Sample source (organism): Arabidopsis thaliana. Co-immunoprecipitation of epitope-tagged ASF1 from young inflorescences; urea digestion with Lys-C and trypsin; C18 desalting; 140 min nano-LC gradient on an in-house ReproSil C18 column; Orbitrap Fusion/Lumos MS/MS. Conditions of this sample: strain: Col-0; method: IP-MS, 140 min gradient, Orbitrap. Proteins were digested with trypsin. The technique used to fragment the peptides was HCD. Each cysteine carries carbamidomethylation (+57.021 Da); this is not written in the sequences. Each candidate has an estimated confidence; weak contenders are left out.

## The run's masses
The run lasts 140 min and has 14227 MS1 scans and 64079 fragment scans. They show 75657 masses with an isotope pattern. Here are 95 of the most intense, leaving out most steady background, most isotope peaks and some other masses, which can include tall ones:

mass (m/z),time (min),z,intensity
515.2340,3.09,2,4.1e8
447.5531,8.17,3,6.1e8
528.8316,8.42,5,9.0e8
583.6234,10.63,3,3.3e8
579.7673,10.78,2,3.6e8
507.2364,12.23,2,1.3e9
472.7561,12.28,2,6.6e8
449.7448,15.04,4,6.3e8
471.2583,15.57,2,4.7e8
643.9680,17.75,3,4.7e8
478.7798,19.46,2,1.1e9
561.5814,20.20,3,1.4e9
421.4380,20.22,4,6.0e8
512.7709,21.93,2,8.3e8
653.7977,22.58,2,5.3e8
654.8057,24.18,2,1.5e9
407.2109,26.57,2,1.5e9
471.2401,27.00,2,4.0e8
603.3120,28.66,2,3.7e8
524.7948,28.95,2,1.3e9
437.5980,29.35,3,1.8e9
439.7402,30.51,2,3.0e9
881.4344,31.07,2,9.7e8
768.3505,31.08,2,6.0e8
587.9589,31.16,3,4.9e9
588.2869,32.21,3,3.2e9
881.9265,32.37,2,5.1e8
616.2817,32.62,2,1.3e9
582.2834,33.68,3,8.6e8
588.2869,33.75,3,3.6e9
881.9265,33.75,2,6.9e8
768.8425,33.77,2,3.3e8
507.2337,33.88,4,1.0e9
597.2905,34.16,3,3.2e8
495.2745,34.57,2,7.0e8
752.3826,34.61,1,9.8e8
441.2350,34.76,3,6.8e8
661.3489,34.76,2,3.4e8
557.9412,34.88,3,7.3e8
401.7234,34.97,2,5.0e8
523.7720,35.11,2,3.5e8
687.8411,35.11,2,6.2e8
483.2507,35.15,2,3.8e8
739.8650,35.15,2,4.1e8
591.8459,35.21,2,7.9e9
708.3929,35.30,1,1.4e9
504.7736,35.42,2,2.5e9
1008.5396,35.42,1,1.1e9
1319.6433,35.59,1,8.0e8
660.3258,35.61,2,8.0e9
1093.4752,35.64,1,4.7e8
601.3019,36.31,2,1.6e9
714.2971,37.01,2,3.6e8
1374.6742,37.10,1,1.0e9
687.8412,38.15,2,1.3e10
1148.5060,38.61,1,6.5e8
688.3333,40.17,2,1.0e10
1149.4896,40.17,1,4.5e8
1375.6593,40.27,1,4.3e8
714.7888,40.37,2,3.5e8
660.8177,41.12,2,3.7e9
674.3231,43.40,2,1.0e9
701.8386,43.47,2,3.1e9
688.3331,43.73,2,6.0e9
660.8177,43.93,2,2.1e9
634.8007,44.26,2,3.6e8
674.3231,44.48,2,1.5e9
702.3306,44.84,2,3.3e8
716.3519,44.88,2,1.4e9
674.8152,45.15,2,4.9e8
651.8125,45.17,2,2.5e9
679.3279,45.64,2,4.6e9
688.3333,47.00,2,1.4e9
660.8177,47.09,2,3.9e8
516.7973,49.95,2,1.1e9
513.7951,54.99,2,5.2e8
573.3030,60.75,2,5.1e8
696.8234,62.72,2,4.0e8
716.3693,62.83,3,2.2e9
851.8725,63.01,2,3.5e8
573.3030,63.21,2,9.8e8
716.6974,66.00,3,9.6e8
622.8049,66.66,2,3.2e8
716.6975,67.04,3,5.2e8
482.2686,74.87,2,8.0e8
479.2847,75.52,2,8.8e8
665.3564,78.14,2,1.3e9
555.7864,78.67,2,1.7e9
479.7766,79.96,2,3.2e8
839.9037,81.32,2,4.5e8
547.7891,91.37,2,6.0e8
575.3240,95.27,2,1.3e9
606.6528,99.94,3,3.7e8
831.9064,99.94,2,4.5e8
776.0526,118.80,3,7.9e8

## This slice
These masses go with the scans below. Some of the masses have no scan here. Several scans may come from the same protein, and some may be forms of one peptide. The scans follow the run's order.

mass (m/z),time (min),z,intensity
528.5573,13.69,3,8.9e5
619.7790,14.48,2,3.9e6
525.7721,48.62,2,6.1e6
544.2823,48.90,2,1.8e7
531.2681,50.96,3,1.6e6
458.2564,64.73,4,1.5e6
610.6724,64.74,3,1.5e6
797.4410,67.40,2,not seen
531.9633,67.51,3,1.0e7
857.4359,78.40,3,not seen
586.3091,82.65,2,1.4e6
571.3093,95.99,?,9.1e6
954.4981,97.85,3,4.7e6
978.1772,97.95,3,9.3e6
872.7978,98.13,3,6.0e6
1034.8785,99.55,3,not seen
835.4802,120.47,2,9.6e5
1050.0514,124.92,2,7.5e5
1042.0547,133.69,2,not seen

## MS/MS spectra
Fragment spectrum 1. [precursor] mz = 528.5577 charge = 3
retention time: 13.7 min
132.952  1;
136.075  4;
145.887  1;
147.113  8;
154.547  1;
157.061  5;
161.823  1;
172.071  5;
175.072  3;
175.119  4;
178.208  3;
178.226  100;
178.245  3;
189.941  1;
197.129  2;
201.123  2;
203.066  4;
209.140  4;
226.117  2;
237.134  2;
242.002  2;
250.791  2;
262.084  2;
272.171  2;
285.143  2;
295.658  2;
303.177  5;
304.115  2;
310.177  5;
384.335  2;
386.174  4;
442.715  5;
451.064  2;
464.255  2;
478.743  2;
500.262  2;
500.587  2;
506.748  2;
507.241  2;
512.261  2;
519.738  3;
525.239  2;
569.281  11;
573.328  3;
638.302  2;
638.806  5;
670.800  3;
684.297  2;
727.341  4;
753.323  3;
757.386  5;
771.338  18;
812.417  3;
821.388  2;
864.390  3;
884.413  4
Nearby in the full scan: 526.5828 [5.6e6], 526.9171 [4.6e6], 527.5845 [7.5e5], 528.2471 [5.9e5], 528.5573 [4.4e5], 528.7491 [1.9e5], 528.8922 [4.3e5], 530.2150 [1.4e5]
Fragment assignments: 136.075 -> Y immonium; 147.113 -> y1; 175.072 -> a2; 203.066 -> b2; 304.115 -> b3; 310.177 -> y2; 525.239 -> y9++; 727.341 -> y6; 864.390 -> y7
First choice: SDTCAANHTCGVYK (85%); alternatively something else (15%)

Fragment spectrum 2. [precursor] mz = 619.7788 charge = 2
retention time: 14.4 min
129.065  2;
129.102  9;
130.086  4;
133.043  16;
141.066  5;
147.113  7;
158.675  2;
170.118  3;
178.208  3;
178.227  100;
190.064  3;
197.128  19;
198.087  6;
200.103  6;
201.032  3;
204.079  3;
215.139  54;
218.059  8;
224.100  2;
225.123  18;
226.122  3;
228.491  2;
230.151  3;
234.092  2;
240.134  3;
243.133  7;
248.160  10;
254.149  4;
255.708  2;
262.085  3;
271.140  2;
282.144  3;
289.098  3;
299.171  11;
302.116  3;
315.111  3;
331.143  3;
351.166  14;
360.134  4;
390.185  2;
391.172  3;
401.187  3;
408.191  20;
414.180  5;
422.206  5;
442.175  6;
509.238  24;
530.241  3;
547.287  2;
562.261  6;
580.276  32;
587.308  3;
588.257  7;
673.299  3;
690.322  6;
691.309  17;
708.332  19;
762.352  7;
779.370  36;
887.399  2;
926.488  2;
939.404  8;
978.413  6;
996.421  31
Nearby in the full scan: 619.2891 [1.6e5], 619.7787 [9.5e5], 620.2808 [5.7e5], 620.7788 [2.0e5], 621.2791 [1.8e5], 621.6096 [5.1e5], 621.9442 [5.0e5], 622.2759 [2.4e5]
Fragment assignments: 129.102 -> y1-H2O; 130.086 -> y1-NH3; 133.043 -> C(cam) immonium; 147.113 -> y1; 190.064 -> int(GC-CO); 200.103 -> int(AQ); 215.139 -> a2; 218.059 -> int(GC); 225.123 -> b2-H2O; 230.151 -> y2-H2O; 234.092 -> int(TC-CO); 243.133 -> b2; 248.160 -> y2; 262.085 -> int(TC); 271.140 -> int(AQA); 282.144 -> b3-H2O; 289.098 -> int(GCA); 331.143 -> int(LGC); 360.134 -> int(CAQ); 390.185 -> y7++; 408.191 -> y3; 442.175 -> b4-H2O; 509.238 -> y4; 562.261 -> y5-H2O; 580.276 -> y5; 690.322 -> y6-H2O; 691.309 -> y6-NH3; 708.332 -> y6; 779.370 -> y7; 939.404 -> y8; 978.413 -> y9-H2O; 996.421 -> y9
First choice: ELGCAQATCTK (99%)

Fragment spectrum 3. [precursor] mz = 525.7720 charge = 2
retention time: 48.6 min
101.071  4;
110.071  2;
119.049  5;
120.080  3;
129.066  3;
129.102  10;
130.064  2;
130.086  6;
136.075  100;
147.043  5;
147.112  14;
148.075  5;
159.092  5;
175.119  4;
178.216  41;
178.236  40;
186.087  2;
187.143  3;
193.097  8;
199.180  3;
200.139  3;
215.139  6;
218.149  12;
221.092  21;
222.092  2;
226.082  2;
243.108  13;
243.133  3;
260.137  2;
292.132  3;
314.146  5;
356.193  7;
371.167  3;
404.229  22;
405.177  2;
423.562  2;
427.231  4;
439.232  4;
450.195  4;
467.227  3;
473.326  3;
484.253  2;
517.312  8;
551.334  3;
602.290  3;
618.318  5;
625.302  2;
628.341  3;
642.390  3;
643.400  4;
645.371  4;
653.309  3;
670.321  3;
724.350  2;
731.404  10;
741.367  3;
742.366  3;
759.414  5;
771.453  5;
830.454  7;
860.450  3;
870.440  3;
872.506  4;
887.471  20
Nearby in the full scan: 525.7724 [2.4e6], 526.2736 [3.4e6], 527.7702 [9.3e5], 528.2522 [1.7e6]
Fragment assignments: 101.071 -> Q immonium; 129.066 -> int(GA); 129.102 -> y1-H2O; 130.086 -> y1-NH3; 136.075 -> Y immonium; 147.112 -> y1; 159.092 -> W immonium; 186.087 -> int(AN); 193.097 -> a2; 200.139 -> y2-H2O; 218.149 -> y2; 221.092 -> b2; 243.108 -> int(NQ); 292.132 -> b3; 314.146 -> int(ANQ); 356.193 -> int(NQL); 371.167 -> int(GANQ); 404.229 -> y3; 427.231 -> int(ANQL); 517.312 -> y4; 628.341 -> y5-NH3; 645.371 -> y5; 759.414 -> y6; 830.454 -> y7; 870.440 -> y8-NH3; 887.471 -> y8
First choice: YGANQLWAK (99%)

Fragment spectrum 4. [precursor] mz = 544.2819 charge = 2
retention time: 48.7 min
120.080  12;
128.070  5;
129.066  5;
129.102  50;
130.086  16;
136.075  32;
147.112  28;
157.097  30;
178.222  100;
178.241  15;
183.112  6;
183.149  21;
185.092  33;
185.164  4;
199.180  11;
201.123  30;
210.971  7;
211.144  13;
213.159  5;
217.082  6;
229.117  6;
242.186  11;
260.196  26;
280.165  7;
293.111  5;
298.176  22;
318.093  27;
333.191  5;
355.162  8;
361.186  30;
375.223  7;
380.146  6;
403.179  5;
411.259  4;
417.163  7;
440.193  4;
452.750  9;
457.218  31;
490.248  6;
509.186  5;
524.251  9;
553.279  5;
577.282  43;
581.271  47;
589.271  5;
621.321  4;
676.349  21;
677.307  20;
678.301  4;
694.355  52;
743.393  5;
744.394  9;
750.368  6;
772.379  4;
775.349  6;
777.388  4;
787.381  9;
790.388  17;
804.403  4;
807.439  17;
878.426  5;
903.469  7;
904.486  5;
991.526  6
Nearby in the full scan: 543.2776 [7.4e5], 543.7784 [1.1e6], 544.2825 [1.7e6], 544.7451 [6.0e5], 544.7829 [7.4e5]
Fragment assignments: 129.102 -> y1-H2O; 130.086 -> y1-NH3; 147.112 -> y1; 157.097 -> a2; 185.092 -> b2; 280.165 -> b3-H2O; 298.176 -> b3; 411.259 -> b4; 553.279 -> b5-H2O; 677.307 -> y6; 790.388 -> y7; 903.469 -> y8
First choice: PSLLCANANK (75%); alternatively something else (25%)

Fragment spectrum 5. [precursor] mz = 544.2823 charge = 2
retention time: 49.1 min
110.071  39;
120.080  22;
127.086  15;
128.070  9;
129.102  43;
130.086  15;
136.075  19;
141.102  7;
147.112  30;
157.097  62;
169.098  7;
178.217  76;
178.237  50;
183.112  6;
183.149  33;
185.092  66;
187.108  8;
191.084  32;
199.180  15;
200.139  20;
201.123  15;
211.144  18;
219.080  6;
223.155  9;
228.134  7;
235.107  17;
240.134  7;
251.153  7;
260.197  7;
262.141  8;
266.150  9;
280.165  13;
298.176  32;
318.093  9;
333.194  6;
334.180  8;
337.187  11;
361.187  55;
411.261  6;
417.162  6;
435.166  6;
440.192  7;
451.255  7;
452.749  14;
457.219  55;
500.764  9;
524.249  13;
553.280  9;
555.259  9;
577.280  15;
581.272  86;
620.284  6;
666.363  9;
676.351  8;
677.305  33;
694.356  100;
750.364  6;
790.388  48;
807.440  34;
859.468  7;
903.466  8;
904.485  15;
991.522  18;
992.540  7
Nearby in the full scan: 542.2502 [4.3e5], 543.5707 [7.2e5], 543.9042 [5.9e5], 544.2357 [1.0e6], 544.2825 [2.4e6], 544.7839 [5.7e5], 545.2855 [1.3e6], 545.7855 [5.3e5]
Fragment assignments: 129.102 -> y1-H2O; 130.086 -> y1-NH3; 147.112 -> y1; 157.097 -> a2; 185.092 -> b2; 280.165 -> b3-H2O; 298.176 -> b3; 411.261 -> b4; 553.280 -> b5-H2O; 677.305 -> y6; 790.388 -> y7; 903.466 -> y8
First choice: PSLLCANANK (70%); alternatively something else (30%)

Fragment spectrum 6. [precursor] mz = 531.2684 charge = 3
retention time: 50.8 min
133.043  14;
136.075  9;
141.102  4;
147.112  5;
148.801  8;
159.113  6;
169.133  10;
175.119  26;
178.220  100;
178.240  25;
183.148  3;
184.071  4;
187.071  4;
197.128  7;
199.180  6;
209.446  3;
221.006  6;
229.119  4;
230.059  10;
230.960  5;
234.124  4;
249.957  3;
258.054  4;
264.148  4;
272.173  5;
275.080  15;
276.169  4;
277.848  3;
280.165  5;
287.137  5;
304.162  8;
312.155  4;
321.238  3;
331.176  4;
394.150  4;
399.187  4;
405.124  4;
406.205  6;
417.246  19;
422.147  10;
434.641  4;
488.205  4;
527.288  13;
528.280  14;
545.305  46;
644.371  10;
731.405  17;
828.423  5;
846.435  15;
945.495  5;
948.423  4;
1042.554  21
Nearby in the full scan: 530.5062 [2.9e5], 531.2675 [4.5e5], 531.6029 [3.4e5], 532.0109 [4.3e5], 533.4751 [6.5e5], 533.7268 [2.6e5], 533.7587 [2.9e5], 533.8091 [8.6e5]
Fragment assignments: 133.043 -> a1; 169.133 -> int(PV-CO); 175.119 -> y1; 197.128 -> int(PV); 258.054 -> b2-NH3; 264.148 -> y4-H2O++; 275.080 -> b2; 276.169 -> int(FK); 287.137 -> y2-NH3; 304.162 -> y2; 312.155 -> int(PVD); 394.150 -> a3; 399.187 -> int(PVDS); 405.124 -> b3-NH3; 417.246 -> y3; 422.147 -> b3; 527.288 -> y4-H2O; 528.280 -> y4-NH3; 545.305 -> y4; 644.371 -> y5; 731.405 -> y6; 828.423 -> y7-H2O; 846.435 -> y7; 945.495 -> y8; 948.423 -> b8; 1042.554 -> y9
First choice: CNFKPVDSVQIER (99%)

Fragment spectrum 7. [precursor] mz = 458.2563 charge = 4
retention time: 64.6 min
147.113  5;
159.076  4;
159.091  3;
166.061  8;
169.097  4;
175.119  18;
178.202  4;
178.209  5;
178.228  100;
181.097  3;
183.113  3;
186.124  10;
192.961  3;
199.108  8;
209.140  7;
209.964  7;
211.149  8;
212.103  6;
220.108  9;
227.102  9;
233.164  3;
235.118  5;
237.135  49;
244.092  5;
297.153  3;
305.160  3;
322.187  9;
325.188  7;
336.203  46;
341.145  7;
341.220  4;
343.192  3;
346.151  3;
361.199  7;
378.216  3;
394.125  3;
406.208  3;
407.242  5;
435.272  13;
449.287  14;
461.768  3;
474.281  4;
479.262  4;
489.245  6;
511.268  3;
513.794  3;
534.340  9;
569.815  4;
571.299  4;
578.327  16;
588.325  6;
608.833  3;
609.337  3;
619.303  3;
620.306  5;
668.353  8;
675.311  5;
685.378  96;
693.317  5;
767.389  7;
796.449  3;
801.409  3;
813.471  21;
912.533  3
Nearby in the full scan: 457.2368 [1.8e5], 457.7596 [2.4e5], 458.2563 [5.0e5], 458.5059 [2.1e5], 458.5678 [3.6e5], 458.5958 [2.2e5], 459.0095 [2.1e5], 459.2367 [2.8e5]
Fragment assignments: 159.091 -> W immonium; 175.119 -> y1; 199.108 -> int(EP-CO); 209.140 -> a2; 212.103 -> int(PN); 227.102 -> int(EP); 237.135 -> b2; 244.092 -> int(EN); 325.188 -> int(PNL); 336.203 -> b3; 341.145 -> int(PEN); 343.192 -> y5++; 361.199 -> y2; 407.242 -> y6++; 449.287 -> b4; 474.281 -> y3; 479.262 -> int(HVIE); 511.268 -> int(PNLW); 513.794 -> y8++; 571.299 -> y4-NH3; 578.327 -> b5; 588.325 -> y4; 668.353 -> y5-NH3; 685.378 -> y5; 796.449 -> y6-NH3; 813.471 -> y6; 912.533 -> y7
First choice: VHVIEPENVKPNLWR (99%)

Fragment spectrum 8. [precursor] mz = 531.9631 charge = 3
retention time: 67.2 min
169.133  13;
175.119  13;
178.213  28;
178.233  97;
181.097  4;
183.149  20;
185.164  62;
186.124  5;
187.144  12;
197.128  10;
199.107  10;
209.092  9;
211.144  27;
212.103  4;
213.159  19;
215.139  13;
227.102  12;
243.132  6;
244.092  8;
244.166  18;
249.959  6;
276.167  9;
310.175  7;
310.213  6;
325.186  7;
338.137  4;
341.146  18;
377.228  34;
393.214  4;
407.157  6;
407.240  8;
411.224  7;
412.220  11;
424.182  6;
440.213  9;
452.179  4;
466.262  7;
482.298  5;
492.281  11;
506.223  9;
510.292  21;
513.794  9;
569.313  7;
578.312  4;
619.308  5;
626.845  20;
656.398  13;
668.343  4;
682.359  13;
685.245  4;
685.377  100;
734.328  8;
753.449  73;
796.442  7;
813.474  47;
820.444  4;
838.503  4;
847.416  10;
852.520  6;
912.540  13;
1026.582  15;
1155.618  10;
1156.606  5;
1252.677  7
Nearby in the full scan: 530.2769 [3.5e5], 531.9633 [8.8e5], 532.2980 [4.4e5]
Relative to scan 7, this peptide measures about 236.13 Da lighter. Shared peaks include scan 7's y1, y5, y6, y6++, y7 and y8++. Shifted by that mass: that scan's b4 to 213.159 (b2 here).
Fragment assignments: 175.119 -> y1; 185.164 -> a2; 213.159 -> b2; 325.186 -> int(PNL); 341.146 -> int(PEN); 407.240 -> y6++; 440.213 -> int(PENV); 513.794 -> y8++; 569.313 -> y9-H2O++; 578.312 -> y9++; 626.845 -> y10++; 682.359 -> y11-H2O++; 685.377 -> y5; 796.442 -> y6-NH3; 813.474 -> y6; 912.540 -> y7; 1026.582 -> y8; 1155.618 -> y9; 1252.677 -> y10
First choice: VIEPENVKPNLWR (99%)

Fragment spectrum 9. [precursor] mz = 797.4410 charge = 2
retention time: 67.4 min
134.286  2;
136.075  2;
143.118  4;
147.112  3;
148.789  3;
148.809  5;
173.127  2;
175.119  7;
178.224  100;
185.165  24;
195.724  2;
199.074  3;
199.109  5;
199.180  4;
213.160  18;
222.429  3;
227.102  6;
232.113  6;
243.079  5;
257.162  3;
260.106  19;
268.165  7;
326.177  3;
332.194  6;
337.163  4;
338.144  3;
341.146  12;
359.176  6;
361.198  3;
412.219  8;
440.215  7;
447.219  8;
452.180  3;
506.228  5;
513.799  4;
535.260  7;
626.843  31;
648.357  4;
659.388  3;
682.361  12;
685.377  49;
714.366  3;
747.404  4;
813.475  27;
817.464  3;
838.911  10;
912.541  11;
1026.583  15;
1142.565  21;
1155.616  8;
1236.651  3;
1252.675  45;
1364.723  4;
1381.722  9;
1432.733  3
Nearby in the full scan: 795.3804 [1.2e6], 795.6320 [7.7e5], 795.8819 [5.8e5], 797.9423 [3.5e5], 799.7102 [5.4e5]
Same neutral mass as scan 8, in a different charge state and at about the same time. The peaks in common include that scan's y5, y6, y7, y8, y8++, y9, y10 and y10++.
Fragment assignments: 175.119 -> y1; 185.165 -> a2; 199.109 -> int(EP-CO); 213.160 -> b2; 227.102 -> int(EP); 341.146 -> int(PEN); 361.198 -> y2; 440.215 -> int(PENV); 513.799 -> y8++; 626.843 -> y10++; 682.361 -> y11-H2O++; 685.377 -> y5; 813.475 -> y6; 912.541 -> y7; 1026.583 -> y8; 1155.616 -> y9; 1252.675 -> y10; 1381.722 -> y11
First choice: VIEPENVKPNLWR (99%)

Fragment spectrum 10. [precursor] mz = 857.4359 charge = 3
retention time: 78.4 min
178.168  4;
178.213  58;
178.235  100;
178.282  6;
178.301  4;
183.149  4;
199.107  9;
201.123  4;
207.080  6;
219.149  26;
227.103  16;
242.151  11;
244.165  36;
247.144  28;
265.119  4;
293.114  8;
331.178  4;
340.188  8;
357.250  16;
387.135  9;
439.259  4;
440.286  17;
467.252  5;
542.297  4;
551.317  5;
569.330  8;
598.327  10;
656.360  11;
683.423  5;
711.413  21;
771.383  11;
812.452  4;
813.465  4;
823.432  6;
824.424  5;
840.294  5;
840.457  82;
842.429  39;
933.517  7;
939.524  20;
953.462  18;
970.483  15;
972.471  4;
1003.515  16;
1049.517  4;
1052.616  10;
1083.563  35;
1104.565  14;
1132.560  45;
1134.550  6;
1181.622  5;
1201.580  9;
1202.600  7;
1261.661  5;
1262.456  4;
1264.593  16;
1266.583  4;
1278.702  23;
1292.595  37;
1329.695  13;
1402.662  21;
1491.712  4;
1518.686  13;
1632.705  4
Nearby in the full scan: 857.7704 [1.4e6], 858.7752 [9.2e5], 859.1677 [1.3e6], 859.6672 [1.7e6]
Fragment assignments: 242.151 -> int(AGI); 244.165 -> y2; 340.188 -> int(PEL); 387.135 -> int(ECP); 440.286 -> y4; 551.317 -> y5-NH3; 598.327 -> b6; 683.423 -> a7; 711.413 -> b7; 823.432 -> b8-NH3; 840.457 -> b8; 939.524 -> y9; 1003.515 -> b9; 1052.616 -> y10; 1104.565 -> a10; 1132.560 -> b10; 1264.593 -> a11; 1278.702 -> y12; 1292.595 -> b11; 1518.686 -> b13
First choice: RIEAAGIEYECPELVGNTQPVPK (90%)

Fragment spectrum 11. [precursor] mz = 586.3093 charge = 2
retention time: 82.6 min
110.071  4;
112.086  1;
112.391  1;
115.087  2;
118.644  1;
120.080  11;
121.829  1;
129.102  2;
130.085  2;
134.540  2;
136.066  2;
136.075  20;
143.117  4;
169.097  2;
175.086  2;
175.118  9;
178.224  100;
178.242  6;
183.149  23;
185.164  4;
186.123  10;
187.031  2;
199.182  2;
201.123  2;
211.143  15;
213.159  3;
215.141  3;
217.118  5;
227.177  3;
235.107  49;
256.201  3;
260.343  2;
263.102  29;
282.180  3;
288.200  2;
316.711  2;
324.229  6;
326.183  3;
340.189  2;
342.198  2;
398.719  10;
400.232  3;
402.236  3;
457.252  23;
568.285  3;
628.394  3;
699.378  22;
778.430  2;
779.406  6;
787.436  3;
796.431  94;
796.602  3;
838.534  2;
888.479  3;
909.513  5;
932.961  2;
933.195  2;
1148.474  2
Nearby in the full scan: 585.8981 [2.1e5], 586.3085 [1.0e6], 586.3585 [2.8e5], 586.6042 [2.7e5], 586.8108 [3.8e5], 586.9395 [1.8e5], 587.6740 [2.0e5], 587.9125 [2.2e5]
Fragment assignments: 112.086 -> R-NH3 immonium; 120.080 -> F immonium; 169.097 -> int(PA); 175.118 -> y1; 183.149 -> int(LP-CO); 211.143 -> int(LP); 235.107 -> a2; 263.102 -> b2; 324.229 -> int(LPL); 326.183 -> y3-NH3; 340.189 -> int(PLE); 398.719 -> y8++; 400.232 -> y4; 457.252 -> y5; 568.285 -> y6-H2O; 699.378 -> y7; 779.406 -> y8-NH3; 796.431 -> y8; 909.513 -> y9
First choice: DFLPLEGGPAR (99%)

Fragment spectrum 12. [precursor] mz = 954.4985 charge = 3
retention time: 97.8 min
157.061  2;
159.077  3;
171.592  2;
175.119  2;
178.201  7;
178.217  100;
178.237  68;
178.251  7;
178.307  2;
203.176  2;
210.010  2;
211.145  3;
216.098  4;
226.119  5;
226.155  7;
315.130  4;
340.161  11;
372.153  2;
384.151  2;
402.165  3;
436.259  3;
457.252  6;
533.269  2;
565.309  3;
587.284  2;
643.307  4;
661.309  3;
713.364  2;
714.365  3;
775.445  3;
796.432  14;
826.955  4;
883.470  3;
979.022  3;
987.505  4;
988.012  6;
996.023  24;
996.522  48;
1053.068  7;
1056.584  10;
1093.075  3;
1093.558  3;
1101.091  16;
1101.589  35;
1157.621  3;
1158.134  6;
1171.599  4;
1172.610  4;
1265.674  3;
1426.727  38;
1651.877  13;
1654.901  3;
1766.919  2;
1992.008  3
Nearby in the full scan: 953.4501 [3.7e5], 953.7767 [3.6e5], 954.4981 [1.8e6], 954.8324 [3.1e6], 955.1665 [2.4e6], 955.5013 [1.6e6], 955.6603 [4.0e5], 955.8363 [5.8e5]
Compared with scan 11, this peptide measures about 1689.87 Da heavier. The peaks in common include scan 11's y1, y5 and y8.
Fragment assignments: 159.077 -> b2; 175.119 -> y1; 226.119 -> int(GPA); 315.130 -> b4-H2O; 340.161 -> int(PQN); 402.165 -> b5-H2O; 436.259 -> int(PLPQ); 457.252 -> y5; 565.309 -> int(PQNPK); 643.307 -> b7-H2O; 661.309 -> b7; 796.432 -> y8; 883.470 -> y17++; 987.505 -> y19-NH3++; 988.012 -> y19-NH3++ isotope; 996.023 -> y19++; 996.522 -> y19++ isotope; 1056.584 -> y10; 1101.091 -> y21++; 1101.589 -> y21++ isotope; 1157.621 -> y22++; 1171.599 -> y11; 1172.610 -> y11 isotope; 1426.727 -> y14; 1651.877 -> y16
First choice: SASSSQLPLPQNPKPSADFLPLEGGPAR (90%)

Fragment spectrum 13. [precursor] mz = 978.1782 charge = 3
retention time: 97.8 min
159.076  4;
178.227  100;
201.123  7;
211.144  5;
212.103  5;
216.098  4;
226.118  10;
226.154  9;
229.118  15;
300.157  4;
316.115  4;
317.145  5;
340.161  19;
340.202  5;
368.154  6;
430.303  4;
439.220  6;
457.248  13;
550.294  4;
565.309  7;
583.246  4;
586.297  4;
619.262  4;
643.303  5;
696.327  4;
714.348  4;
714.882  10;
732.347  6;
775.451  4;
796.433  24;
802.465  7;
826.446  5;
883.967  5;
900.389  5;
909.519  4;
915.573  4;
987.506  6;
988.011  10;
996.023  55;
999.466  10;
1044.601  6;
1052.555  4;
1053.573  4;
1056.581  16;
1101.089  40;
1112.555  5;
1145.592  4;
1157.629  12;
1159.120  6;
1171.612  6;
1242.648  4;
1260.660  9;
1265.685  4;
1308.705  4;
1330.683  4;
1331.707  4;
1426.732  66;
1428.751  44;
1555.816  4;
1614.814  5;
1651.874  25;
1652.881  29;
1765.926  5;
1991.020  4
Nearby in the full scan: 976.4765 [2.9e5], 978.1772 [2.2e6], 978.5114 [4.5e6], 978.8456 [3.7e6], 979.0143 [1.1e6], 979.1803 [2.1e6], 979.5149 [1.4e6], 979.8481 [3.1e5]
Compared with scan 12, this peptide measures about 71.04 Da heavier. The peaks in common include that scan's y8, y10, y11, y14, y16, y19++, y21++ and y22++. Shifted by that mass: that scan's b7 to 732.347 (b8 here).
Fragment assignments: 159.076 -> b2; 211.144 -> int(LP); 212.103 -> b3-H2O; 216.098 -> int(SQ); 226.118 -> int(PQ); 226.154 -> int(PK); 300.157 -> int(LEG); 317.145 -> b4; 340.161 -> int(PQN); 457.248 -> y5; 550.294 -> int(PLPQN); 565.309 -> int(PQNPK); 586.297 -> y6; 619.262 -> b7; 714.348 -> b8-H2O; 732.347 -> b8; 796.433 -> y8; 826.446 -> y16++; 909.519 -> y9; 987.506 -> y19-NH3++; 988.011 -> y19-NH3++ isotope; 996.023 -> y19++; 1052.555 -> y20++; 1056.581 -> y10; 1101.089 -> y21++; 1157.629 -> y22++; 1171.612 -> y11; 1242.648 -> y12; 1308.705 -> y25++; 1426.732 -> y14; 1651.874 -> y16; 1652.881 -> y16 isotope; 1765.926 -> y17; 1991.020 -> y19
First choice: ASASSSQLPLPQNPKPSADFLPLEGGPAR (99%)

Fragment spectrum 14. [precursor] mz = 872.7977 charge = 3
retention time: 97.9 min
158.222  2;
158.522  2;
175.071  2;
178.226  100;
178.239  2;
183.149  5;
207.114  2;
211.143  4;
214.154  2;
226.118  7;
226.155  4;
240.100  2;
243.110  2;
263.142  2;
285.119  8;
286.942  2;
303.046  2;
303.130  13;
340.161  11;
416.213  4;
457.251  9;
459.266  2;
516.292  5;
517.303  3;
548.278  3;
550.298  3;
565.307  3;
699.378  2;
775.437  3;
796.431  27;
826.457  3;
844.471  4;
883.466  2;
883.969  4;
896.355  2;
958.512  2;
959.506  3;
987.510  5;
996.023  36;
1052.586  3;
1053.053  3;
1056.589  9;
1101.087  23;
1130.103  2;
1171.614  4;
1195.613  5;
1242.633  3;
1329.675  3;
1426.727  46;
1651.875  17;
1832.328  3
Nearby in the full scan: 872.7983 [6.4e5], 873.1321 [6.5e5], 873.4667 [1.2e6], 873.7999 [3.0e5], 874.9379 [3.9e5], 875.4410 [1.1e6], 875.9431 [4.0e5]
Compared with scan 12, this peptide measures about 245.10 Da lighter. Recurring here: scan 12's y8, y10, y11, y14, y16, y17++, y19++ and y21++. Moved by the same mass: that scan's b7 to 416.213 (b4 here).
Fragment assignments: 175.071 -> b2; 183.149 -> int(LP-CO); 211.143 -> int(LP); 226.118 -> int(PQ); 226.155 -> int(PK); 243.110 -> int(QN); 285.119 -> b3-H2O; 303.130 -> b3; 340.161 -> int(PQN); 416.213 -> b4; 457.251 -> y5; 550.298 -> int(PLPQN); 565.307 -> int(PQNPK); 699.378 -> y7; 796.431 -> y8; 883.466 -> y17++; 883.969 -> y17++ isotope; 959.506 -> b18++; 987.510 -> y19-NH3++; 996.023 -> y19++; 1056.589 -> y10; 1101.087 -> y21++; 1171.614 -> y11; 1242.633 -> y12; 1329.675 -> y13; 1426.727 -> y14; 1651.875 -> y16
First choice: SSQLPLPQNPKPSADFLPLEGGPAR (99%)

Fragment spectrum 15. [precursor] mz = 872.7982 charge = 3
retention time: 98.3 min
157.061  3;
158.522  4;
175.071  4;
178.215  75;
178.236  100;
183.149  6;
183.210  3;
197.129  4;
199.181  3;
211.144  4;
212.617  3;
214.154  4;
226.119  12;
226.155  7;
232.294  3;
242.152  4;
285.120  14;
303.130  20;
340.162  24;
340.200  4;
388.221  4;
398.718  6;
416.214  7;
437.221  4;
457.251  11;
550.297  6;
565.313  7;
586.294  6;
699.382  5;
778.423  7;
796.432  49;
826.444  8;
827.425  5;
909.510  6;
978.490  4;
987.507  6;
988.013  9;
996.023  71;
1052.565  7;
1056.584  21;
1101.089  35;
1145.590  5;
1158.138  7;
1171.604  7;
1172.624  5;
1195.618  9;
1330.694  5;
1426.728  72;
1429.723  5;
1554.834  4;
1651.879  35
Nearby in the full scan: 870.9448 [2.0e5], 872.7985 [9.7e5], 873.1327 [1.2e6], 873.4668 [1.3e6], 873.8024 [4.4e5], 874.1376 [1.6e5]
Same precursor as scan 14 and at about the same time. The peaks in common include scan 14's y7, y8, y10, y11, y14, y16, y19++ and y21++.
Fragment assignments: 157.061 -> b2-H2O; 175.071 -> b2; 183.149 -> int(LP-CO); 211.144 -> int(LP); 214.154 -> int(QL-CO); 226.119 -> int(PQ); 226.155 -> int(PK); 242.152 -> int(QL); 285.120 -> b3-H2O; 303.130 -> b3; 340.162 -> int(PQN); 340.200 -> int(NPK); 388.221 -> a4; 398.718 -> y8++; 416.214 -> b4; 457.251 -> y5; 550.297 -> int(PLPQN); 565.313 -> int(PQNPK); 586.294 -> y6; 699.382 -> y7; 778.423 -> y8-H2O; 796.432 -> y8; 826.444 -> y16++; 909.510 -> y9; 987.507 -> y19-NH3++; 988.013 -> y19-NH3++ isotope; 996.023 -> y19++; 1052.565 -> y20++; 1056.584 -> y10; 1101.089 -> y21++; 1171.604 -> y11; 1426.728 -> y14; 1554.834 -> y15; 1651.879 -> y16
First choice: SSQLPLPQNPKPSADFLPLEGGPAR (99%)

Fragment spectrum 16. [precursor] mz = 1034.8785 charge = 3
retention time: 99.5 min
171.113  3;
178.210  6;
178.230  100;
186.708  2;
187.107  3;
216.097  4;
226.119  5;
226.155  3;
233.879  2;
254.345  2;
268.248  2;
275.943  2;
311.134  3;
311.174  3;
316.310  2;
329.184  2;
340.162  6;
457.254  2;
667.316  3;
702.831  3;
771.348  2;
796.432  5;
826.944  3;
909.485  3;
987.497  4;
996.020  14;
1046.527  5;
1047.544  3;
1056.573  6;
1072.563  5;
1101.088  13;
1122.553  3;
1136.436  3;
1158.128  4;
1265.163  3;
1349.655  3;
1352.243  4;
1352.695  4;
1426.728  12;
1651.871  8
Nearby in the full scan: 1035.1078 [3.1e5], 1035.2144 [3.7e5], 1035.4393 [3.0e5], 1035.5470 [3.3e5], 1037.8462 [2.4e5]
Compared with scan 13, this peptide measures about 170.10 Da heavier. The peaks in common include scan 13's y5, y8, y10, y14, y16, y19++ and y21++. Moved by the same mass: scan 13's b2 to 329.184 (b4 here).
Fragment assignments: 171.113 -> b2; 226.119 -> int(GPA); 311.174 -> b4-H2O; 329.184 -> b4; 340.162 -> int(PQN); 457.254 -> y5; 771.348 -> b9-H2O; 796.432 -> y8; 987.497 -> y19-NH3++; 996.020 -> y19++; 1056.573 -> y10; 1101.088 -> y21++; 1265.163 -> y24++; 1426.728 -> y14; 1651.871 -> y16
First choice: VAASASSSQLPLPQNPKPSADFLPLEGGPAR (90%)

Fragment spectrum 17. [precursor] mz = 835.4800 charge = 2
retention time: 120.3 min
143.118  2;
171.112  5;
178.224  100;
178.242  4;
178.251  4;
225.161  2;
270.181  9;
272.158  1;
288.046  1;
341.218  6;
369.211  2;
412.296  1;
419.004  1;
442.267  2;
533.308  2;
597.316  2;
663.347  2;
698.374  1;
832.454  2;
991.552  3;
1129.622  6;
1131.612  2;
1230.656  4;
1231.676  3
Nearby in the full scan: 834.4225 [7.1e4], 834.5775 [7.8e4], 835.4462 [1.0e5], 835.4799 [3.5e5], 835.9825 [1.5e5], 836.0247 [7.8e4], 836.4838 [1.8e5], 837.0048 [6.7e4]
Fragment assignments: 143.118 -> a2; 171.112 -> b2; 270.181 -> b3; 272.158 -> int(AVT); 341.218 -> b4; 369.211 -> int(AVTP); 533.308 -> y4; 832.454 -> y7; 1129.622 -> y10
First choice: GLVAVTPSLAVETWVK (90%)

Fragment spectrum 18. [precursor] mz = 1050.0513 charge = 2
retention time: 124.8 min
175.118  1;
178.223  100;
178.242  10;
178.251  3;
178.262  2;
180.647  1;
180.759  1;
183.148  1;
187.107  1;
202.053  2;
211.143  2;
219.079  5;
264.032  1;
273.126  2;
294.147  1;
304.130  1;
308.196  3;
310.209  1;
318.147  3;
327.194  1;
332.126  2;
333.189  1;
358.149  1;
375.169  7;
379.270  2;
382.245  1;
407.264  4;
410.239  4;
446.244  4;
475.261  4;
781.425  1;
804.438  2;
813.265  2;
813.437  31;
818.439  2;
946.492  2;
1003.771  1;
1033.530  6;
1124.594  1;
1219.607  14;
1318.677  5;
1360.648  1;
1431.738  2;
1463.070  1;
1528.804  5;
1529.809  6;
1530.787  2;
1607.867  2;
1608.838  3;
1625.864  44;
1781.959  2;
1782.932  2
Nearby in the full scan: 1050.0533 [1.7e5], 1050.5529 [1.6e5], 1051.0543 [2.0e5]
Fragment assignments: 175.118 -> y1; 183.148 -> int(PL-CO); 211.143 -> int(PL); 219.079 -> b2; 304.130 -> int(M[+15.9949]VG); 308.196 -> int(PPL); 310.209 -> int(PLV); 318.147 -> b3; 333.189 -> y3; 375.169 -> b4; 407.264 -> int(VPPL); 410.239 -> b5-CH4SO; 475.261 -> y5; 781.425 -> b8; 804.438 -> y15-H2O++; 813.437 -> y15++; 818.439 -> y8; 946.492 -> y9; 1033.530 -> y10; 1219.607 -> y11; 1318.677 -> y12; 1431.738 -> y13; 1528.804 -> y14; 1529.809 -> y14 isotope; 1607.867 -> y15-H2O; 1608.838 -> y15-NH3; 1625.864 -> y15; 1781.959 -> y17
First choice: AM[+15.9949]VGVPPLVWSQTLEAAASR (99%)

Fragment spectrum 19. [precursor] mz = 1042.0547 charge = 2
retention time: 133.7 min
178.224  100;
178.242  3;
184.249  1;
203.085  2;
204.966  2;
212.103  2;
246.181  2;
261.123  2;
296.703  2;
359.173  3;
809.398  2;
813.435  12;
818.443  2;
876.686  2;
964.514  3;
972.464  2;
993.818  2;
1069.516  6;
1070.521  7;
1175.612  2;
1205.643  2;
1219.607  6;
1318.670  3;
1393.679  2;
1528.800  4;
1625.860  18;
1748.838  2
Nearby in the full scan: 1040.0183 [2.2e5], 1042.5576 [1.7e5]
Against scan 18, this peptide measures about 15.99 Da lighter. Shared peaks include that scan's y8, y11, y12, y14, y15 and y15++. Moved by the same mass: scan 18's b2 to 203.085, b4 to 359.173.
Fragment assignments: 203.085 -> b2; 359.173 -> b4; 813.435 -> y15++; 818.443 -> y8; 1219.607 -> y11; 1318.670 -> y12; 1528.800 -> y14; 1625.860 -> y15
First choice: AMVGVPPLVWSQTLEAAASR (90%)

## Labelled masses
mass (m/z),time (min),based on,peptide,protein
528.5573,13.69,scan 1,SDTCAANHTCGVYK,hypothetical protein (A0A5S9YHU9)
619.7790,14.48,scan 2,ELGCAQATCTK,hypothetical protein (A0A5S9YHU9)
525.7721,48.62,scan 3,YGANQLWAK,hypothetical protein (A0A5S9YHU9)
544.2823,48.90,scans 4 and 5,PSLLCANANK (uncertain),"ATG7, if the peptide is right"
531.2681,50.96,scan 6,CNFKPVDSVQIER,AT5g04600/T32M21_200 (Q9LZ65)
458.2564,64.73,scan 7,VHVIEPENVKPNLWR,AT5g04600/T32M21_200 (Q9LZ65)
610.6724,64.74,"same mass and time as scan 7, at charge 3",VHVIEPENVKPNLWR,AT5g04600/T32M21_200 (Q9LZ65)
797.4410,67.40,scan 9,VIEPENVKPNLWR,AT5g04600/T32M21_200 (Q9LZ65)
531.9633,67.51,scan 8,VIEPENVKPNLWR,AT5g04600/T32M21_200 (Q9LZ65)
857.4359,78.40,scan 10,RIEAAGIEYECPELVGNTQPVPK,AT5g04600/T32M21_200 (Q9LZ65)
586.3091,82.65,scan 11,DFLPLEGGPAR,AT5g04600/T32M21_200 (Q9LZ65)
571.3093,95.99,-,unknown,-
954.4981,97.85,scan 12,SASSSQLPLPQNPKPSADFLPLEGGPAR,AT5g04600/T32M21_200 (Q9LZ65)
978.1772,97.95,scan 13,ASASSSQLPLPQNPKPSADFLPLEGGPAR,AT5g04600/T32M21_200 (Q9LZ65)
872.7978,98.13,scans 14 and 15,SSQLPLPQNPKPSADFLPLEGGPAR,AT5g04600/T32M21_200 (Q9LZ65)
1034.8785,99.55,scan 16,VAASASSSQLPLPQNPKPSADFLPLEGGPAR,AT5g04600/T32M21_200 (Q9LZ65)
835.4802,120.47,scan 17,GLVAVTPSLAVETWVK,hypothetical protein (A0A5S9YHU9)
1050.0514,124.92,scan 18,AM[+15.9949]VGVPPLVWSQTLEAAASR,hypothetical protein (A0A5S9YHU9)
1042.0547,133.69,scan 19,AMVGVPPLVWSQTLEAAASR,hypothetical protein (A0A5S9YHU9)

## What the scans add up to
- Scans 1, 2, 3, 17, 18 and 19: 5 peptides of hypothetical protein (At5g66590, A0A5S9YHU9). These scans cover residues 58-77, 98-122, 131-144 and 153-163 of its 185 residues.
- Scans 6, 7, 8, 9, 10, 11, 12, 13, 14, 15 and 16: 9 peptides of AT5g04600/T32M21_200 (T32M21_200, Q9LZ65). These scans cover residues 16-46, 133-147, 151-163 and 192-214 of its 222 residues.